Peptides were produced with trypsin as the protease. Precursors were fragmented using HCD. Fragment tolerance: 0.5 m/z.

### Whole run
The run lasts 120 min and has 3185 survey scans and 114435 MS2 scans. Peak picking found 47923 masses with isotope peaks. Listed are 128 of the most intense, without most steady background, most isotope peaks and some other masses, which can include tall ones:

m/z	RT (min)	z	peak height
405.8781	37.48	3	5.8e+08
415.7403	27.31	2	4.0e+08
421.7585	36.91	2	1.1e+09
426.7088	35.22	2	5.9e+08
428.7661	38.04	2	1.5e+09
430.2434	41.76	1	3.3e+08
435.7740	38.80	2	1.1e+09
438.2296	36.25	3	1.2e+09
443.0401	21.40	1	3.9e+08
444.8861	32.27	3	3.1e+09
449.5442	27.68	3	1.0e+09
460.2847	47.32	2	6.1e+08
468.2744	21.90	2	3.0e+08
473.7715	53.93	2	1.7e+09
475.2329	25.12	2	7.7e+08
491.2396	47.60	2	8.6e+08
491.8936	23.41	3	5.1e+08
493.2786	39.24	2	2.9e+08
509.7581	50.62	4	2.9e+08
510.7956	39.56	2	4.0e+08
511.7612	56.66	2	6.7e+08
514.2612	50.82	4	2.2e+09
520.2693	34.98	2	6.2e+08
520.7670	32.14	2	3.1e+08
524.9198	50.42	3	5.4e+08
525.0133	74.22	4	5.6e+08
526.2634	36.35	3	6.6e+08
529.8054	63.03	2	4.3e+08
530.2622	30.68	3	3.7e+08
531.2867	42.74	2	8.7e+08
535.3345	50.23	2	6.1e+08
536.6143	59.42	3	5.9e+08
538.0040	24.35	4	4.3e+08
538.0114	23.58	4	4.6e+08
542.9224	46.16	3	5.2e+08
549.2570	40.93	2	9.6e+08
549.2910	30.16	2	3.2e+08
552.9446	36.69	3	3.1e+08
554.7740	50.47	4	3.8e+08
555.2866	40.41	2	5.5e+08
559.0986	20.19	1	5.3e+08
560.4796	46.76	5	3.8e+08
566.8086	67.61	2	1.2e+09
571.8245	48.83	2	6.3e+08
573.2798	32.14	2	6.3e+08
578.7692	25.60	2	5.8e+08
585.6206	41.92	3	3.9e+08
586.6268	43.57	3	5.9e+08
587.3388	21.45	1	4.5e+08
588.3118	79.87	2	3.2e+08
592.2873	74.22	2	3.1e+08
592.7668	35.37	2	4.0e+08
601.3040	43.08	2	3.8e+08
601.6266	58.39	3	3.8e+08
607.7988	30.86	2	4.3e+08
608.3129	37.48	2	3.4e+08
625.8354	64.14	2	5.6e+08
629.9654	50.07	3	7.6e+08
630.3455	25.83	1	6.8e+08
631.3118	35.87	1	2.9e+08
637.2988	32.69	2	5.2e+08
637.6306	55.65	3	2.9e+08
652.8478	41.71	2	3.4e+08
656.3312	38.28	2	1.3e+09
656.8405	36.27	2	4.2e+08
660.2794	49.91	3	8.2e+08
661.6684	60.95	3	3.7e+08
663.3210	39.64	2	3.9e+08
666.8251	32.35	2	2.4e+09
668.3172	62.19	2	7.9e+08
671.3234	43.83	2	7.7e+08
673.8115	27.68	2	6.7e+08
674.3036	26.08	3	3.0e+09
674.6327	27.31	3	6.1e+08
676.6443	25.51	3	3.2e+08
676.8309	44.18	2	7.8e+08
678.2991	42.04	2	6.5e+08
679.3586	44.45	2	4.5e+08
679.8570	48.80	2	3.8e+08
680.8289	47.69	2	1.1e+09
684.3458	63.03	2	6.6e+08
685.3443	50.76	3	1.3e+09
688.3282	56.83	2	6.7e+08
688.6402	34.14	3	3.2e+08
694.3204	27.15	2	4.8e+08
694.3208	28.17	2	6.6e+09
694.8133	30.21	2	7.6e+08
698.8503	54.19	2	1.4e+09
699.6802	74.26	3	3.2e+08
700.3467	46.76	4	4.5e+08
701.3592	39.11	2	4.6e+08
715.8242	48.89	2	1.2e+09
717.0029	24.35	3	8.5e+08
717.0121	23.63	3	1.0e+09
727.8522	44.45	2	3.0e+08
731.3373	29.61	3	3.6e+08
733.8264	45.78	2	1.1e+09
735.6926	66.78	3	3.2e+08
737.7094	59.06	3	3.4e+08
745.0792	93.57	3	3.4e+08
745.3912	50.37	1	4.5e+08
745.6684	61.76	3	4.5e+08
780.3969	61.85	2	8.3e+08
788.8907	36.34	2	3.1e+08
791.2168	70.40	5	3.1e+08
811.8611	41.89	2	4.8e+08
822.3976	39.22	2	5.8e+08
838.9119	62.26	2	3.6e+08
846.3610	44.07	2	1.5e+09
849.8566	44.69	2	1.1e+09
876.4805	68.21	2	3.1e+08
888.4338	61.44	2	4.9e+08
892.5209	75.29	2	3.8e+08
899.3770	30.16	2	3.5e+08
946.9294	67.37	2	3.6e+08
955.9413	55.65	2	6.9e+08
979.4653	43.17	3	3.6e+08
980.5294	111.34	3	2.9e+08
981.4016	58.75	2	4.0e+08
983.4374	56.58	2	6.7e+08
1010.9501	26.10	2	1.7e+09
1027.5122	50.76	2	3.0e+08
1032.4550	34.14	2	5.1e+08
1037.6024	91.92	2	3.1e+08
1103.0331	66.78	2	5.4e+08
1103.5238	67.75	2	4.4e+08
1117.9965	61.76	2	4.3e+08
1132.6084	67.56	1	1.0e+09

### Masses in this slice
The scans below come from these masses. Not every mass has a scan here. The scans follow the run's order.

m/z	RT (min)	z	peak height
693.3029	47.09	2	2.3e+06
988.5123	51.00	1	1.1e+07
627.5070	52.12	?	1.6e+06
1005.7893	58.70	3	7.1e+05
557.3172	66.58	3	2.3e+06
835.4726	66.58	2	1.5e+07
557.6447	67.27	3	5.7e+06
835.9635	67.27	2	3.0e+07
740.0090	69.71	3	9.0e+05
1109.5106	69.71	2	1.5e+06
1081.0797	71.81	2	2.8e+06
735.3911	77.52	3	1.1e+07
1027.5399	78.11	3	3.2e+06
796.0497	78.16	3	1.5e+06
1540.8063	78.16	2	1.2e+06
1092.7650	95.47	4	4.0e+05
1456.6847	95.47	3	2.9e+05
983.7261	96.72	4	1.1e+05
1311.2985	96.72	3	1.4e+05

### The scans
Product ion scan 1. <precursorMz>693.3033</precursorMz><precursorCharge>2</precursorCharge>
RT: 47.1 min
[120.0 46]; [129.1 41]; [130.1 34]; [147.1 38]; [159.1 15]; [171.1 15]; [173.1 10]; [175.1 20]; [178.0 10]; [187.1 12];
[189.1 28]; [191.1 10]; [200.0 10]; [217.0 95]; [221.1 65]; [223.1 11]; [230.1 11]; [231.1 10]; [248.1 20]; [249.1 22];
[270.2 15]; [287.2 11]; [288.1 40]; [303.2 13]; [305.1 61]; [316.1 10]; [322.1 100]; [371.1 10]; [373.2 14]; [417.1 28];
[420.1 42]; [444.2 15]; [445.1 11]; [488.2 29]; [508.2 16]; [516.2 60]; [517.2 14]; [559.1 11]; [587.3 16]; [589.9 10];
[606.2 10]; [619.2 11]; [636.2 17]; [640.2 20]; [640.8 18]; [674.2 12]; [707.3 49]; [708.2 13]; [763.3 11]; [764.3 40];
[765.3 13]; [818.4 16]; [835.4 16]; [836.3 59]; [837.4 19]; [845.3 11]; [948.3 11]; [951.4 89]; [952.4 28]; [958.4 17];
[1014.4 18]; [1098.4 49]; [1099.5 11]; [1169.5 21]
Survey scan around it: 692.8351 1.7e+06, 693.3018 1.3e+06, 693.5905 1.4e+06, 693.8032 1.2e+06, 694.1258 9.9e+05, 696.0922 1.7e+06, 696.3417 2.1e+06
Peak identities: y1 = 175.1, y2 = 322.1, y4 = 508.2, y5 = 636.2, y6 = 707.3, y7 = 836.3, y8 = 951.4, y9 = 1098.4, y10 = 1169.5, b2 = 217.0, b3 = 288.1, y2-NH3 = 305.1, y3-NH3 = 420.1, y5-NH3 = 619.2, y7-H2O = 818.4, b4-H2O = 417.1, a2 = 189.1, F immonium = 120.0, y6+i = 708.2, y7+i = 837.4, y8+i = 952.4, y9+i = 1099.5
Proposed peptide: TDAFDEAQADFR (very strong, 99%)

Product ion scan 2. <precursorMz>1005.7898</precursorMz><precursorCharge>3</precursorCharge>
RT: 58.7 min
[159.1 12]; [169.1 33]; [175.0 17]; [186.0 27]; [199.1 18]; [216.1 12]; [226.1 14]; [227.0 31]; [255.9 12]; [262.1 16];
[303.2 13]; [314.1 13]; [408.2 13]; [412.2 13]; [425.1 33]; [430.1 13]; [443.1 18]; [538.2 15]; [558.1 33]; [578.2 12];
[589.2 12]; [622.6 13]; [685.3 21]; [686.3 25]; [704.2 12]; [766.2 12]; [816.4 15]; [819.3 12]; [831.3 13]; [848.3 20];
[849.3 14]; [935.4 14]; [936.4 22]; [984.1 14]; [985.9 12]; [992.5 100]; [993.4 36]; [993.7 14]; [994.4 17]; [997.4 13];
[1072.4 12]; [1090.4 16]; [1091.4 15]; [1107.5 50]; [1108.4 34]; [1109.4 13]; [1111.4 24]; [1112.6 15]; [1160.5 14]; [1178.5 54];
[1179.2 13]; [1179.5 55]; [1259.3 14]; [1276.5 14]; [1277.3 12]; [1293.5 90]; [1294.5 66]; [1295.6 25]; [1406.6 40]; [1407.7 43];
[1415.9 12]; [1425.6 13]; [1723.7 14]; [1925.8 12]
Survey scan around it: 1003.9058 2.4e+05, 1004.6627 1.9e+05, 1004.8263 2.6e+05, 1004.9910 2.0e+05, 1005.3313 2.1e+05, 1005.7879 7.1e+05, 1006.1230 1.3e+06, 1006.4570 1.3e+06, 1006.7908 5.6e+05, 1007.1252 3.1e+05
Peak identities: y1 = 175.0, y2 = 262.1, y3 = 425.1, y4 = 538.2, y5 = 685.3, y6 = 848.3, y7 = 935.4, y8 = 992.5, y9 = 1107.5, y10 = 1178.5, y12 = 1406.6, y12²⁺ = 704.2, y22²⁺ = 1259.3, y25²⁺ = 1415.9, b1 = 186.0, b3 = 412.2, y6-NH3 = 831.3, y9-NH3 = 1090.4, y10-H2O = 1160.5, b11-NH3 or y11-NH3 = 1276.5, y11 or b11 = 1293.5, y6+i = 849.3, y8+i = 993.4, y9+i = 1108.4, y12+i = 1407.7
Proposed peptide: [+57.0215]-QPESEDKYGTTTSQLDADGSYFLYSR (moderate, 75%) or QPE[+57.0215]SEDKYGTTTSQLDADGSYFLYSR (very weak, 5%)

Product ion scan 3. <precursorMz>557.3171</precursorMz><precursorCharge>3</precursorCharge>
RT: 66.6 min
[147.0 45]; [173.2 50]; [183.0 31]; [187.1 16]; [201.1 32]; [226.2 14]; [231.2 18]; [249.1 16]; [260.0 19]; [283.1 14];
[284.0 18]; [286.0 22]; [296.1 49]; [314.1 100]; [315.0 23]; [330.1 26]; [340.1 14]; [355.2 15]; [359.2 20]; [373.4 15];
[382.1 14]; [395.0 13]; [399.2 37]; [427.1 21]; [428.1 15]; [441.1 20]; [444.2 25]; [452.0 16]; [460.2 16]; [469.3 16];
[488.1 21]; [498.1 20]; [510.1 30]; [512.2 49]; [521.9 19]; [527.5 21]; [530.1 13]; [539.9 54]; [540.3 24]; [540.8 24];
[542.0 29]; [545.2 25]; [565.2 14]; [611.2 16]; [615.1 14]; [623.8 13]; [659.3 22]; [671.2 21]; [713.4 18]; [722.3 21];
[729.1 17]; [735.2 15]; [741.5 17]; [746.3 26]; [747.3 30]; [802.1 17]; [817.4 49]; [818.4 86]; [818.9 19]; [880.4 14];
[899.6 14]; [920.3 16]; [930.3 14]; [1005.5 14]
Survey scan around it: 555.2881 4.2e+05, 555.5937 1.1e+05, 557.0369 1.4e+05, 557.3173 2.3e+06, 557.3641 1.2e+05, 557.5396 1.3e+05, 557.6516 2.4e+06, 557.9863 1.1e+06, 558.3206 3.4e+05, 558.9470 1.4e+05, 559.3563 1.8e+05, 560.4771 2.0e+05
Peak identities: y1 = 147.0, y2 = 260.0, y3 = 359.2, y4 = 488.1, y5 = 545.2, y6 = 659.3, y6²⁺ = 330.1, y7 = 746.3, y8 = 817.4, y9 = 930.3, b2 = 201.1, b3 = 314.1, b5 = 512.2, b8²⁺ = 427.1, b2-H2O = 183.0, b3-H2O = 296.1, b7-H2O = 722.3, a2 = 173.2
Proposed peptide: VTIPTDLIASNGEVIK (very strong, 99%)

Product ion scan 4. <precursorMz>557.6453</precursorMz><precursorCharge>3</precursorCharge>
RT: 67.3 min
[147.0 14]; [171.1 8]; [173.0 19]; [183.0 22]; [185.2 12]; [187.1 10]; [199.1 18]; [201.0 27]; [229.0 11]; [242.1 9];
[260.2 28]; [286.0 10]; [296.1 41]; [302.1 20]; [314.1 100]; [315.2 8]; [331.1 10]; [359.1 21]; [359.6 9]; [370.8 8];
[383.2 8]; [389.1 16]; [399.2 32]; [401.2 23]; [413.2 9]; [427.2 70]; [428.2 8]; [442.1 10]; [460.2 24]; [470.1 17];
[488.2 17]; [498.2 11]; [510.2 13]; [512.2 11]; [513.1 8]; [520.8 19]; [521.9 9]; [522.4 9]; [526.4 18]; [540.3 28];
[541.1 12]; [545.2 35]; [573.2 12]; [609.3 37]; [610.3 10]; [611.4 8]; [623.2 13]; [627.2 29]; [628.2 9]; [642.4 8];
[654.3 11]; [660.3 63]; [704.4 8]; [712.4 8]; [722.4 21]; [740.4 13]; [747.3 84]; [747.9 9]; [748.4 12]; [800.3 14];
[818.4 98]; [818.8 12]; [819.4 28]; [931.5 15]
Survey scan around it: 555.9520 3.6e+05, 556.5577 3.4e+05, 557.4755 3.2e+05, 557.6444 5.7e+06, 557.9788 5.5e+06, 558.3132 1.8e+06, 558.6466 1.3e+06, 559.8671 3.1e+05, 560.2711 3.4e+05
Relative to scan 3, this peptide measures about 0.98 Da heavier. Recurring here: that scan's b3, b5, b8²⁺, y1, y2, y3, y4 and y5.
Peak identities: y1 = 147.0, y2 = 260.2, y3 = 359.1, y4 = 488.2, y5 = 545.2, y6 = 660.3, y7 = 747.3, y8 = 818.4, y9 = 931.5, b2 = 201.0, b3 = 314.1, b5 = 512.2, b6 = 627.2, b7 = 740.4, b8²⁺ = 427.2, y2-H2O = 242.1, b2-H2O = 183.0, b3-H2O = 296.1, b6-H2O = 609.3, b7-H2O = 722.4, a2 = 173.0, a3 = 286.0, a4 = 383.2, a7 = 712.4, b6-H2O+i = 610.3, b6+i = 628.2
Proposed peptide: VTIPTDLIASN[+0.9840]GEVIK (very strong, 99%)

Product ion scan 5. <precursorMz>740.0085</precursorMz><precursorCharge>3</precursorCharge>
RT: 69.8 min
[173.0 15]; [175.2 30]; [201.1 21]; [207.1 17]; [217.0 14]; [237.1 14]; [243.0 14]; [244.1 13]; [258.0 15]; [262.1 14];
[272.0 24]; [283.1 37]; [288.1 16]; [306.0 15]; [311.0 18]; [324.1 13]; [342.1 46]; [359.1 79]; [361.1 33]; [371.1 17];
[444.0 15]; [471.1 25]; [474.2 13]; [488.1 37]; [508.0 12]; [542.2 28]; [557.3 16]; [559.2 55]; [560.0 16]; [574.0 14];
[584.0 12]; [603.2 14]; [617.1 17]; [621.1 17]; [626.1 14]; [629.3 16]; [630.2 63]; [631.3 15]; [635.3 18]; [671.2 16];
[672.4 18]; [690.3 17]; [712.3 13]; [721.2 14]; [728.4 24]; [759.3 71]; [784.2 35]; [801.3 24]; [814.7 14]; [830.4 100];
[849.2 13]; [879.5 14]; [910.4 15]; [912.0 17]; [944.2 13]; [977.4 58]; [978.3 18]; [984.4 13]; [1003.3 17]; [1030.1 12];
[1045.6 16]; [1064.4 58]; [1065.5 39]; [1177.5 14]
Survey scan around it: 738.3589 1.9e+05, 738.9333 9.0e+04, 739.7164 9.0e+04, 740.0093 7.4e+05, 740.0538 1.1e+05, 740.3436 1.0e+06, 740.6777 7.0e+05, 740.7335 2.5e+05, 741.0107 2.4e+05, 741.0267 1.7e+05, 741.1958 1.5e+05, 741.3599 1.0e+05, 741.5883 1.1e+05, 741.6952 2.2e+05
Peak identities: y1 = 175.2, y2 = 262.1, y3 = 359.1, y4 = 488.1, y5 = 559.2, y6 = 630.2, y7 = 759.3, y8 = 830.4, y9 = 977.4, y10 = 1064.4, y11 = 1177.5, b2 = 311.0, b3 = 471.1, b5 = 671.2, b6 = 784.2, y3-NH3 = 342.1, b12-H2O²⁺ = 721.2, a2 = 283.1, b4 or y5-NH3 = 542.2, y5+i = 560.0, y6+i = 631.3, y9+i = 978.3, y10+i = 1065.5
Proposed peptide: FYC[+57.0215]AELEQLSFAEAAEPSR (very strong, 99%)

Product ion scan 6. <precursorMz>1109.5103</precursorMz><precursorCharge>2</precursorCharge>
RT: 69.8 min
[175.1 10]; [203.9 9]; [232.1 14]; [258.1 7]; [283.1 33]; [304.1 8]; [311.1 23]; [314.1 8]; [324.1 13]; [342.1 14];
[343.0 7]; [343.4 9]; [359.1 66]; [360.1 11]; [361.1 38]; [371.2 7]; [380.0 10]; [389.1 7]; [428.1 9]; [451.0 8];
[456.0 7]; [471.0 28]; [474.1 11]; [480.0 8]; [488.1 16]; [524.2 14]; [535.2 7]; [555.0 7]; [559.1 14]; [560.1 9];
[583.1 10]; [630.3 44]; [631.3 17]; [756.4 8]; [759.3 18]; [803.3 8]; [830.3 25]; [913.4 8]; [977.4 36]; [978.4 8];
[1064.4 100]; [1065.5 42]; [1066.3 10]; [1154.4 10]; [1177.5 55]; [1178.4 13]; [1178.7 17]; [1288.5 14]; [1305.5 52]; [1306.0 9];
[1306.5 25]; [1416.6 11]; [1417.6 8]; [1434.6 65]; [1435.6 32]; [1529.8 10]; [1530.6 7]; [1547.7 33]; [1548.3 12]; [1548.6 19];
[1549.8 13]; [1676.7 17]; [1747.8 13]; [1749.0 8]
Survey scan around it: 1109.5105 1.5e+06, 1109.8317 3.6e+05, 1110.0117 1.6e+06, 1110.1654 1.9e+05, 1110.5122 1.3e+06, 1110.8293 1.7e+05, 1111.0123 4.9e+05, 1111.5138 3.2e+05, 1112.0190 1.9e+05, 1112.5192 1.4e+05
The same neutral mass as scan 5, in a different charge state and at about the same time. Shared peaks include scan 5's y4, y5, y6, y7, y8, y9, y10 and y11.
Peak identities: y1 = 175.1, y3 = 359.1, y4 = 488.1, y5 = 559.1, y6 = 630.3, y7 = 759.3, y8 = 830.3, y9 = 977.4, y10 = 1064.4, y11 = 1177.5, y12 = 1305.5, y13 = 1434.6, y14 = 1547.7, y15 = 1676.7, y16 = 1747.8, b2 = 311.1, b3 = 471.0, b7 = 913.4, b9 = 1154.4, y3-NH3 = 342.1, y9-H2O²⁺ = 480.0, y12-NH3 = 1288.5, y13-H2O = 1416.6, b4-H2O = 524.2, a2 = 283.1, a6 = 756.4, y3+i = 360.1, y6+i = 631.3, y9+i = 978.4, y10+i = 1065.5, y11+i = 1178.4, y13+i = 1435.6
Proposed peptide: FYC[+57.0215]AELEQLSFAEAAEPSR (very strong, 99%)

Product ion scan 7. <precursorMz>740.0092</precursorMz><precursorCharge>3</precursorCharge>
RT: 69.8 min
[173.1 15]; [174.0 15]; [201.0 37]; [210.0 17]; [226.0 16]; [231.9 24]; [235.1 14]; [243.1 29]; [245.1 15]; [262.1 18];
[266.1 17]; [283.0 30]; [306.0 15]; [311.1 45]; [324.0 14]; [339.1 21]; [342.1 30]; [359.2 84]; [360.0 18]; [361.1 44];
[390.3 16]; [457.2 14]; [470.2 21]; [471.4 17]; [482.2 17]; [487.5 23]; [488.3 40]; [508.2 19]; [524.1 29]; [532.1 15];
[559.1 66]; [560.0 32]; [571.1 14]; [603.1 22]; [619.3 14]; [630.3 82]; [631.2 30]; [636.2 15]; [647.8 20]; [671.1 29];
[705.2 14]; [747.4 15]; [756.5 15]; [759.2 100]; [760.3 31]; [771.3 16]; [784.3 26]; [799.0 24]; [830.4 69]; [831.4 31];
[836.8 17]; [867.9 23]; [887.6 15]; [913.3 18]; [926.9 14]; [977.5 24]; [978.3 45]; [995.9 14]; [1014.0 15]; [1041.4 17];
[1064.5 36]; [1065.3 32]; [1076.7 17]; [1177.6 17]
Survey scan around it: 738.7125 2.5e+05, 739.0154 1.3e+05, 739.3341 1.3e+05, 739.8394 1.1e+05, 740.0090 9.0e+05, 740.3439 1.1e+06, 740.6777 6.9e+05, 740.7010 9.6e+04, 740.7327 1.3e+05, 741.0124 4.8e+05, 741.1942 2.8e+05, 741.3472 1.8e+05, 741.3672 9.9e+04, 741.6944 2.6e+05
The same neutral mass as scan 6, at another charge and at about the same time. The peaks in common include scan 6's y4, y5, y6, y7, y8, y9, y10 and y11.
Peak identities: y2 = 262.1, y3 = 359.2, y4 = 488.3, y5 = 559.1, y6 = 630.3, y7 = 759.2, y8 = 830.4, y9 = 977.5, y10 = 1064.5, y11 = 1177.6, b2 = 311.1, b5 = 671.1, b6 = 784.3, b7 = 913.3, b8 = 1041.4, y4-H2O = 470.2, a2 = 283.0, y2-NH3 or y4²⁺ = 245.1, y3+i = 360.0, y5+i = 560.0, y6+i = 631.2, y7+i = 760.3, y8+i = 831.4
Proposed peptide: FYC[+57.0215]AELEQLSFAEAAEPSR (very strong, 99%)

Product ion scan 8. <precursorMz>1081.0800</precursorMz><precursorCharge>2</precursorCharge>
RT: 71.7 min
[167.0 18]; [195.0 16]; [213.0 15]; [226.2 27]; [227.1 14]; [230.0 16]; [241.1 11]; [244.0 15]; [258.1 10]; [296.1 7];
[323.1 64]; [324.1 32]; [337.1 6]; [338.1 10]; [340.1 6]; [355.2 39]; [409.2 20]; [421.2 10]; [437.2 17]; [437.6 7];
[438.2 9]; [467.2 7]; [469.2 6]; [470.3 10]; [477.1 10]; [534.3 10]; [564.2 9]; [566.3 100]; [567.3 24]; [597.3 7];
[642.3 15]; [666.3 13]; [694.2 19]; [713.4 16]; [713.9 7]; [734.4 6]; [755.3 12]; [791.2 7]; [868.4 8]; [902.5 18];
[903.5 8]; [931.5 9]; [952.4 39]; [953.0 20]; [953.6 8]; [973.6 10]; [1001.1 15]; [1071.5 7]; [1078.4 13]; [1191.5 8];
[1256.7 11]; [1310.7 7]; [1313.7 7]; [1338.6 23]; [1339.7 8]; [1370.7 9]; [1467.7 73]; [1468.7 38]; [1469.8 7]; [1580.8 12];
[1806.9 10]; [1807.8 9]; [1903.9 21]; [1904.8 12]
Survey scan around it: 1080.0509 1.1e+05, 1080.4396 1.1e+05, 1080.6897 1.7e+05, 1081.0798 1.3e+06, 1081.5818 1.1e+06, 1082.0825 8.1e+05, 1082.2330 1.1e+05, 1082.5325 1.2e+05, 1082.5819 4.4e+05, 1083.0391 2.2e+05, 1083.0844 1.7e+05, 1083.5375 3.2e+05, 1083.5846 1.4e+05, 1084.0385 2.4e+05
Peak identities: y2 = 244.0, y4 = 469.2, y5 = 566.3, y6 = 713.4, y8 = 973.6, y11 = 1256.7, y12 = 1313.7, y13 = 1370.7, y14 = 1467.7, y14²⁺ = 734.4, y15 = 1580.8, y17 = 1806.9, y18 = 1903.9, y18²⁺ = 952.4, y19²⁺ = 1001.1, b2 = 258.1, b3 = 355.2, b6 = 694.2, b7 = 791.2, y2-H2O = 226.2, b3-H2O = 337.1, b3-NH3 = 338.1, b5-NH3 = 564.2, b11-H2O = 1071.5, a2 = 230.0, a6 = 666.3, y5+i = 567.3, y14+i = 1468.7, y17+i = 1807.8, y18+i = 1904.8
Proposed peptide: C[+57.0215]PPPELPGGPSVFIFPPKPK (very strong, 99%)

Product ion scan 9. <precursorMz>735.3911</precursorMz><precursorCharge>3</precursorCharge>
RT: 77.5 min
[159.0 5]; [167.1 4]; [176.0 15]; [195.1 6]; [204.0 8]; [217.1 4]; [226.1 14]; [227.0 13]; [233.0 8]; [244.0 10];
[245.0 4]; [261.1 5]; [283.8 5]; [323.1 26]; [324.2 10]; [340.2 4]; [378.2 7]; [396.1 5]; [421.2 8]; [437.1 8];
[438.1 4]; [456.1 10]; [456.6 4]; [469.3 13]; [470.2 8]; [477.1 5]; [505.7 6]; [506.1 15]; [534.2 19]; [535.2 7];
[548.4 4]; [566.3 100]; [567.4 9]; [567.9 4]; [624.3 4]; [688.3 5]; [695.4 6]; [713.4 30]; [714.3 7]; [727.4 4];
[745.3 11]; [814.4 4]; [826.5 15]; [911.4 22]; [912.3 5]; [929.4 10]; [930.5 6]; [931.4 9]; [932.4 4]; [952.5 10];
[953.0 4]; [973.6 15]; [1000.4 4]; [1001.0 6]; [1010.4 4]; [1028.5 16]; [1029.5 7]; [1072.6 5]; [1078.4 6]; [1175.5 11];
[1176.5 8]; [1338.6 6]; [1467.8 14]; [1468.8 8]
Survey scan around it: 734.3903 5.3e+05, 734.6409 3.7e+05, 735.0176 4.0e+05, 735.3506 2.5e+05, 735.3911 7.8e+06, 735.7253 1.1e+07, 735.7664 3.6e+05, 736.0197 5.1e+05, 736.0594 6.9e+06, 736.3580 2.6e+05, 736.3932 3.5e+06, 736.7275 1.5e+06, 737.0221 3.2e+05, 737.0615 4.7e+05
Compared with scan 8, this peptide measures about 43.01 Da heavier. Shared peaks include scan 8's y2, y4, y5, y6, y8, y14, y18²⁺ and y19²⁺.
Peak identities: y2 = 244.0, y4 = 469.3, y5 = 566.3, y5²⁺ = 283.8, y6 = 713.4, y7 = 826.5, y8 = 973.6, y9 = 1072.6, y14 = 1467.8, y18²⁺ = 952.5, y19²⁺ = 1001.0, b1 = 204.0, b5 = 624.3, y2-H2O = 226.1, y6-H2O = 695.4, b4-H2O = 477.1, a1 = 176.0, y5+i = 567.4, y6+i = 714.3, y14+i = 1468.8
Proposed peptide: [+43.0058]-C[+57.0215]PPPELPGGPSVFIFPPKPK (strong, 90%)

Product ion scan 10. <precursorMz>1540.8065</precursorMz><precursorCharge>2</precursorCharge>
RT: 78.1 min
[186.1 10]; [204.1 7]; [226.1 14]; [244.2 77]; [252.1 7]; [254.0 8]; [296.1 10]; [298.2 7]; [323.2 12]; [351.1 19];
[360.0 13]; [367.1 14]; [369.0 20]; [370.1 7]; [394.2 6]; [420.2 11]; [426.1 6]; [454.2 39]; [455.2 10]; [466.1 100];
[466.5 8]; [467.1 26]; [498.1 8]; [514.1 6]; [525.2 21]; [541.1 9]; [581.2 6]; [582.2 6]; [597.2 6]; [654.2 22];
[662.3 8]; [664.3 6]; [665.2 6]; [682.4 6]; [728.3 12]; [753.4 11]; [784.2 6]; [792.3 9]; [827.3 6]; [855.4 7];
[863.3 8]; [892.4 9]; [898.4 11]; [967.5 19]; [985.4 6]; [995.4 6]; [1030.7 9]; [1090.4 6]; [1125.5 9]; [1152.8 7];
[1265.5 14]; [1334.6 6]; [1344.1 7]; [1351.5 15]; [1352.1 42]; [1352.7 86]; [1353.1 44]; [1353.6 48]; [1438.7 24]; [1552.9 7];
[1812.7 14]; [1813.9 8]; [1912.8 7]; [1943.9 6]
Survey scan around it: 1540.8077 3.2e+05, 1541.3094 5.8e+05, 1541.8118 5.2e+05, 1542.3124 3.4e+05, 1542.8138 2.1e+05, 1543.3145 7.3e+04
Peak identities: y2 = 244.2, y4 = 454.2, y5 = 525.2, y6 = 654.2, y7 = 753.4, y9 = 967.5, y11 = 1125.5, y13 = 1351.5, y14 = 1438.7, y17²⁺ = 863.3, y18 = 1812.7, y27²⁺ = 1352.7, b7 = 728.3, y2-H2O = 226.1, y13-NH3 = 1334.6, b3-H2O = 360.0, y4+i = 455.2, y18+i = 1813.9
Proposed peptide: YTLPPGVDPTQVSSSLSPEGTLTVEAPLPK (strong, 90%)

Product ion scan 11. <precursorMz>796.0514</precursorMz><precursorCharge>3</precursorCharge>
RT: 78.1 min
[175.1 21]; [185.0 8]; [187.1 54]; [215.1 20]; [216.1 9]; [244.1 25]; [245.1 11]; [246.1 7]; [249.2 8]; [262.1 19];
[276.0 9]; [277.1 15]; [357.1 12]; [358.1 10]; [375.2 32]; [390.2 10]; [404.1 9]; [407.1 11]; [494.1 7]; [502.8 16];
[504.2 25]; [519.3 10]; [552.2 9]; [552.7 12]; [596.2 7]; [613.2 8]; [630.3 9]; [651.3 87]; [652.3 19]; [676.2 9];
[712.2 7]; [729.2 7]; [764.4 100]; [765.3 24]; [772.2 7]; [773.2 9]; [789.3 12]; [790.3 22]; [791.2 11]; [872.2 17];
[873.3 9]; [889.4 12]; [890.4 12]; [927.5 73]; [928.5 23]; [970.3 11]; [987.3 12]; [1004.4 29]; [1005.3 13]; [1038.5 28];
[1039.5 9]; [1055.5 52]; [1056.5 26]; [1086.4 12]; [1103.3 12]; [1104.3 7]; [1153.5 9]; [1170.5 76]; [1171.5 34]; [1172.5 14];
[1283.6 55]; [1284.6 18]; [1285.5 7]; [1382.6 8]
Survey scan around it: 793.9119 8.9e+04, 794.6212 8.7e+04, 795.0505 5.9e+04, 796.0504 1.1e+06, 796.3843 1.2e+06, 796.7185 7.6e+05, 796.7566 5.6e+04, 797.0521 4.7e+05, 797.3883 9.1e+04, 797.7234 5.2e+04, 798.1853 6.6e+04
Peak identities: y1 = 175.1, y2 = 262.1, y3 = 375.2, y4 = 504.2, y5 = 651.3, y6 = 764.4, y7 = 927.5, y8 = 1055.5, y9 = 1170.5, y10 = 1283.6, y11 = 1382.6, b2 = 215.1, b7 = 789.3, b8 = 890.4, b9 = 1004.4, b9²⁺ = 502.8, b10 = 1103.3, b10²⁺ = 552.7, y2-H2O = 244.1, y8-NH3 = 1038.5, y9-NH3 = 1153.5, b7-NH3 = 772.2, b8-H2O = 872.2, b9-NH3 = 987.3, a2 = 187.1, b3-H2O or y3-H2O = 357.1, y18²⁺ or b10-NH3 = 1086.4, y5+i = 652.3, y6+i = 765.3, y7+i = 928.5, b9+i = 1005.3, y8-NH3+i = 1039.5, y8+i = 1056.5, b10+i = 1104.3, y9+i = 1171.5, y10+i = 1284.6
Proposed peptide: DVC[+57.0215]DKGNTNVLDQYIFELSR (very strong, 99%)

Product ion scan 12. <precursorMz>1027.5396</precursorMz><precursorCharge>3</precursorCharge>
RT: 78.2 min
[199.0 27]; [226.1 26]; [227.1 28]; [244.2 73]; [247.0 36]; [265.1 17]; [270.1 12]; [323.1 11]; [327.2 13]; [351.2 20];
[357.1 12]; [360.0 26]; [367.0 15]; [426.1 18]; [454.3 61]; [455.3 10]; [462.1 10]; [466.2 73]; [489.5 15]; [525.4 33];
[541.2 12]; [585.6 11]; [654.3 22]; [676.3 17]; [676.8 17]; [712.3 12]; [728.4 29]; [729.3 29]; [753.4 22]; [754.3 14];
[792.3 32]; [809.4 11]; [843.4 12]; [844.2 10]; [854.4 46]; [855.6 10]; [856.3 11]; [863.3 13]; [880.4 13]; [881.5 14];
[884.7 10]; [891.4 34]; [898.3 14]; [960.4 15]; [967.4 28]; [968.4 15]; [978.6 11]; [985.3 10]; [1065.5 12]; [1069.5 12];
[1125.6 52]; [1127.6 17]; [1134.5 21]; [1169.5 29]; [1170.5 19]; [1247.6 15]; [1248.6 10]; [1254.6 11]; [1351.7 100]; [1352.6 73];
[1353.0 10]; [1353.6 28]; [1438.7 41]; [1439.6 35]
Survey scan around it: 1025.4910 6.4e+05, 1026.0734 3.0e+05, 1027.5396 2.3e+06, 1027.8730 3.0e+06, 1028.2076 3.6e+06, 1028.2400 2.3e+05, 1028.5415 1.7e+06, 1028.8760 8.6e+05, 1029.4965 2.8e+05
The same neutral mass as scan 10, in a different charge state and at about the same time. Shared peaks include scan 10's y5, y6, y7, y9, y11, y13, y14 and y17²⁺.
Peak identities: y2 = 244.2, y3 = 357.1, y4 = 454.3, y5 = 525.4, y6 = 654.3, y7 = 753.4, y8 = 854.4, y9 = 967.4, y11 = 1125.6, y12 = 1254.6, y13 = 1351.7, y14 = 1438.7, y17²⁺ = 863.3, b2 = 265.1, b7 = 728.4, b8 = 843.4, b11 = 1169.5, b19²⁺ = 978.6, y2-H2O = 226.1, y2-NH3 = 227.1, b2-H2O = 247.0, b17-H2O²⁺ = 856.3, y4+i = 455.3, y7+i = 754.3, y8+i = 855.6, y9+i = 968.4, b11+i = 1170.5, y13+i = 1352.6, y14+i = 1439.6
Proposed peptide: YTLPPGVDPTQVSSSLSPEGTLTVEAPLPK (very strong, 99%)

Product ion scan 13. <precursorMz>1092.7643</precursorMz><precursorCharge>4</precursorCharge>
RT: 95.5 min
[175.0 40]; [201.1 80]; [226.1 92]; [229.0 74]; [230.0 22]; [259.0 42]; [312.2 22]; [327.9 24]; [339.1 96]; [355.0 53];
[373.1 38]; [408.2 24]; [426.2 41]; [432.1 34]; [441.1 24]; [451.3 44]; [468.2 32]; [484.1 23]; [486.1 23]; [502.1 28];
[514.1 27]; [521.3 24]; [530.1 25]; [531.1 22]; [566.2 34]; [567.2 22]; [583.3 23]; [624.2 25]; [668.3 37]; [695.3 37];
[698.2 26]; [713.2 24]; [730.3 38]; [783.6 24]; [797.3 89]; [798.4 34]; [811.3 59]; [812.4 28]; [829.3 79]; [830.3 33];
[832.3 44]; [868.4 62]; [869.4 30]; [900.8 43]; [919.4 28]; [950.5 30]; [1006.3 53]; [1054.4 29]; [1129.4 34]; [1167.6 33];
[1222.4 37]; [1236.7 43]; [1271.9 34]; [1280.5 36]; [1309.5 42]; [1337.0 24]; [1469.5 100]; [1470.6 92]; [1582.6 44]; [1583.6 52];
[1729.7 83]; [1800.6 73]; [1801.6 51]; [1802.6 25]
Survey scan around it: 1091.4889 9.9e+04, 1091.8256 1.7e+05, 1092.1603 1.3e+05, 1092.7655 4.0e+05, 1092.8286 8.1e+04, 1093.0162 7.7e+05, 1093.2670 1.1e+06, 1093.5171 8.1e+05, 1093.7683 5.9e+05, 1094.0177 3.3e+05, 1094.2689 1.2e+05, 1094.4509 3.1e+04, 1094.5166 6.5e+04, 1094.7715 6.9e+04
Peak identities: y1 = 175.0, y3 = 451.3, y3²⁺ = 226.1, y4 = 566.2, y5 = 695.3, y6 = 832.3, y7 = 919.4, y8 = 1006.3, y10 = 1222.4, y11 = 1309.5, y12 = 1469.5, y13 = 1582.6, y14 = 1729.7, y15 = 1800.6, y15²⁺ = 900.8, y16²⁺ = 950.5, y19²⁺ = 1129.4, y21²⁺ = 1236.7, y22²⁺ = 1280.5, y23²⁺ = 1337.0, b2 = 229.0, b4 = 373.1, b5 = 486.1, b7 = 730.3, b8 = 829.3, b10 = 1054.4, b11 = 1167.6, b5-H2O = 468.2, b6-H2O = 583.3, b8-H2O = 811.3, a2 = 201.1, b8-H2O+i = 812.4, b8+i = 830.3, y12+i = 1470.6, y13+i = 1583.6, y15+i = 1801.6
Proposed peptide: DLGSIDEVPQISLEEALSSQEVEVAFIC[+57.0215]SESSSHEDYIR (very strong, 99%)

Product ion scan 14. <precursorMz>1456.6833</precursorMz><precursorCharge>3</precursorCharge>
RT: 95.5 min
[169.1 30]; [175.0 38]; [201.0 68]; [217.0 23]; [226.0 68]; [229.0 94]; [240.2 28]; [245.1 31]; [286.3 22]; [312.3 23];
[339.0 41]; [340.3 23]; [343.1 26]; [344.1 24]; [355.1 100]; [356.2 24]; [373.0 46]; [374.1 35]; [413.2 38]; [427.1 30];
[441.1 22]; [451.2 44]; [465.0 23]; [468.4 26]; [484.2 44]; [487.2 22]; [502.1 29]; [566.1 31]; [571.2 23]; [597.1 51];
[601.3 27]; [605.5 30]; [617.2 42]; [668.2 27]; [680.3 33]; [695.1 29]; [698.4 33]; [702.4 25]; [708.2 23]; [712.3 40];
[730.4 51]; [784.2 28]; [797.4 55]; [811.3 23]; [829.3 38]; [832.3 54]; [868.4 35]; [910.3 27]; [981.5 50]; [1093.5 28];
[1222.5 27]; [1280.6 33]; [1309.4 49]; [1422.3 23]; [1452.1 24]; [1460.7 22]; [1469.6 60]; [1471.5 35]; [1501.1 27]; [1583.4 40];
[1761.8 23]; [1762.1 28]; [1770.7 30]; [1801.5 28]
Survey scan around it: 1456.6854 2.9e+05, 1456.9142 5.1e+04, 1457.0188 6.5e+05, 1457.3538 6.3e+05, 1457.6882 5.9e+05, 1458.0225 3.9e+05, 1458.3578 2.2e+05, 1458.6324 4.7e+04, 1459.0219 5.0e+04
The same neutral mass as scan 13, at another charge and at about the same time. The peaks in common include that scan's y3, y3²⁺, y4, y5, y6, y10, y11 and y12.
Peak identities: y1 = 175.0, y3 = 451.2, y3²⁺ = 226.0, y4 = 566.1, y5 = 695.1, y6 = 832.3, y9 = 1093.5, y10 = 1222.5, y11 = 1309.4, y12 = 1469.6, y26²⁺ = 1501.1, y31²⁺ = 1770.7, b2 = 229.0, b4 = 373.0, b6 = 601.3, b7 = 730.4, b8 = 829.3, b4-H2O = 355.1, b7-H2O = 712.3, b8-H2O = 811.3, a2 = 201.0, y31-NH3²⁺ or y31-H2O²⁺ = 1761.8, b4-H2O+i = 356.2
Proposed peptide: DLGSIDEVPQISLEEALSSQEVEVAFIC[+57.0215]SESSSHEDYIR (strong, 90%)

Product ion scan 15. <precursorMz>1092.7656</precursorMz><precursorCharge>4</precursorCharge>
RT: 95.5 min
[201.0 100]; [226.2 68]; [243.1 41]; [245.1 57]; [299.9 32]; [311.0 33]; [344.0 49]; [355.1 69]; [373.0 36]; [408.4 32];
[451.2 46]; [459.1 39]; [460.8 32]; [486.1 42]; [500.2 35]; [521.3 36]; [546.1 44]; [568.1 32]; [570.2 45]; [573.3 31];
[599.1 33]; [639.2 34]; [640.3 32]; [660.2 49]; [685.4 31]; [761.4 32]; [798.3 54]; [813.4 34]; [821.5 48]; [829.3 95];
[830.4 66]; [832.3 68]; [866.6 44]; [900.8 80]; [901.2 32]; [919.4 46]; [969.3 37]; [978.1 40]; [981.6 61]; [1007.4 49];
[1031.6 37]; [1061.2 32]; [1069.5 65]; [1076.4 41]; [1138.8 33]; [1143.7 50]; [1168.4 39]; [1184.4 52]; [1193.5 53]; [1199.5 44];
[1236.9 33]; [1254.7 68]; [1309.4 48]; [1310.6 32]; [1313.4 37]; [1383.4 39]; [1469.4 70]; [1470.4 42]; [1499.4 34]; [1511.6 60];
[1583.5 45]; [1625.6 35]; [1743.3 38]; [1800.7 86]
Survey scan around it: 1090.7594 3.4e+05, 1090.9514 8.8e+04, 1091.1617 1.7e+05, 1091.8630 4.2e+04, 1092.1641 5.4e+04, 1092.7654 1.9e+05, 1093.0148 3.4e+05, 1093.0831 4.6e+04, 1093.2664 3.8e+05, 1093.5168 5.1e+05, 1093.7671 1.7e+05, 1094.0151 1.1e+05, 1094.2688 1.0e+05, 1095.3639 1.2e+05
The same precursor as scan 13 and at about the same time. The peaks in common include that scan's y3²⁺, y6, y7, y11, y12, y15, y15²⁺ and y21²⁺.
Peak identities: y3 = 451.2, y3²⁺ = 226.2, y6 = 832.3, y7 = 919.4, y11 = 1309.4, y12 = 1469.4, y15 = 1800.7, y15²⁺ = 900.8, y20²⁺ = 1193.5, y21²⁺ = 1236.9, b5 = 486.1, b8 = 829.3, b12 = 1254.7, b4-H2O = 355.1, a2 = 201.0, b8+i = 830.4, y11+i = 1310.6, y12+i = 1470.4
Proposed peptide: DLGSIDEVPQISLEEALSSQEVEVAFIC[+57.0215]SESSSHEDYIR (weak, 55%) or ELGSIDEVPQISLEDALSSQEVEVAFIC[+57.0215]SESSSHEDYIR (very weak, 35%)

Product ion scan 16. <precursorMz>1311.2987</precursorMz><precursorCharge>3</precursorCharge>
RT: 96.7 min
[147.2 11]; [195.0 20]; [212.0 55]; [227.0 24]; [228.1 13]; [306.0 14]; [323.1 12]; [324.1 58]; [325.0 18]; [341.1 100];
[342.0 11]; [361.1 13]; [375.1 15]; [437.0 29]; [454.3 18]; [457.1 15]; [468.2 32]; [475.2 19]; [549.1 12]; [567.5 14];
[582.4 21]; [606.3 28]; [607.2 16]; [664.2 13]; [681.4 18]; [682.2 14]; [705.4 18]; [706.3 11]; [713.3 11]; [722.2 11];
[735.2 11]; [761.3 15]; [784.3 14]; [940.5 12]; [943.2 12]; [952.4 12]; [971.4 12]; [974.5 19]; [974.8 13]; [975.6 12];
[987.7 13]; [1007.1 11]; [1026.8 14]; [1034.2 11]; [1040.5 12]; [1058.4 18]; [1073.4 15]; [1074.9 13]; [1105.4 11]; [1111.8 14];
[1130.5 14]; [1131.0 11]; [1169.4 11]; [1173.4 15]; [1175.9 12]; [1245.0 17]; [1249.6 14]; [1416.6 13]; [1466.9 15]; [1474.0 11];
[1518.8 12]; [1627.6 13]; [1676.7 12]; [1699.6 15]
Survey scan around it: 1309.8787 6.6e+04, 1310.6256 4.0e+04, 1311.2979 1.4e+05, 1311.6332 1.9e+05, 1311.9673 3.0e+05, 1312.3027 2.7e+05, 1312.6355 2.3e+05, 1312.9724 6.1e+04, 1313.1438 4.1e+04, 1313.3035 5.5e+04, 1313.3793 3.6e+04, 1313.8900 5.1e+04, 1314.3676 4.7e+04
Peak identities: y1 = 147.2, y3 = 361.1, y4 = 475.2, y5 = 606.3, y6 = 705.4, y9 = 974.5, y11 = 1249.6, y21²⁺ = 1245.0, y26²⁺ = 1466.9, b2 = 212.0, b3 = 341.1, b4 = 454.3, b5 = 582.4, b6 = 681.4, b2-NH3 = 195.0, b3-H2O = 323.1, b3-NH3 = 324.1, b6-NH3 = 664.2, b20-H2O²⁺ = 1007.1, a11 or y18²⁺ = 1130.5, y25²⁺ or a14 = 1416.6
Proposed peptide: NPELQVDFGTGTGQGGDIPFRFWYC[+57.0215]DGIVVMNTLK (very strong, 99%)

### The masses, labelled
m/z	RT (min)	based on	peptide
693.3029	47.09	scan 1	TDAFDEAQADFR
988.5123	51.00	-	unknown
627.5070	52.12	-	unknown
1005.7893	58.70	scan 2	[+57.0215]-QPESEDKYGTTTSQLDADGSYFLYSR (uncertain)
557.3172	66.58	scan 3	VTIPTDLIASNGEVIK
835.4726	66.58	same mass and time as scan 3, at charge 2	VTIPTDLIASNGEVIK
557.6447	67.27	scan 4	VTIPTDLIASN[+0.9840]GEVIK
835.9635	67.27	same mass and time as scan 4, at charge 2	VTIPTDLIASN[+0.9840]GEVIK
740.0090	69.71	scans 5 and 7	FYC[+57.0215]AELEQLSFAEAAEPSR
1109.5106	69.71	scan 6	FYC[+57.0215]AELEQLSFAEAAEPSR
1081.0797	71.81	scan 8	C[+57.0215]PPPELPGGPSVFIFPPKPK
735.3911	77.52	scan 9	[+43.0058]-C[+57.0215]PPPELPGGPSVFIFPPKPK
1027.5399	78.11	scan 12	YTLPPGVDPTQVSSSLSPEGTLTVEAPLPK
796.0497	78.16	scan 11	DVC[+57.0215]DKGNTNVLDQYIFELSR
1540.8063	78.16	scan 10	YTLPPGVDPTQVSSSLSPEGTLTVEAPLPK
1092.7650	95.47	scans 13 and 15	DLGSIDEVPQISLEEALSSQEVEVAFIC[+57.0215]SESSSHEDYIR
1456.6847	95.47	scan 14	DLGSIDEVPQISLEEALSSQEVEVAFIC[+57.0215]SESSSHEDYIR
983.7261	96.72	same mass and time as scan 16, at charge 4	NPELQVDFGTGTGQGGDIPFRFWYC[+57.0215]DGIVVMNTLK
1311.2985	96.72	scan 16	NPELQVDFGTGTGQGGDIPFRFWYC[+57.0215]DGIVVMNTLK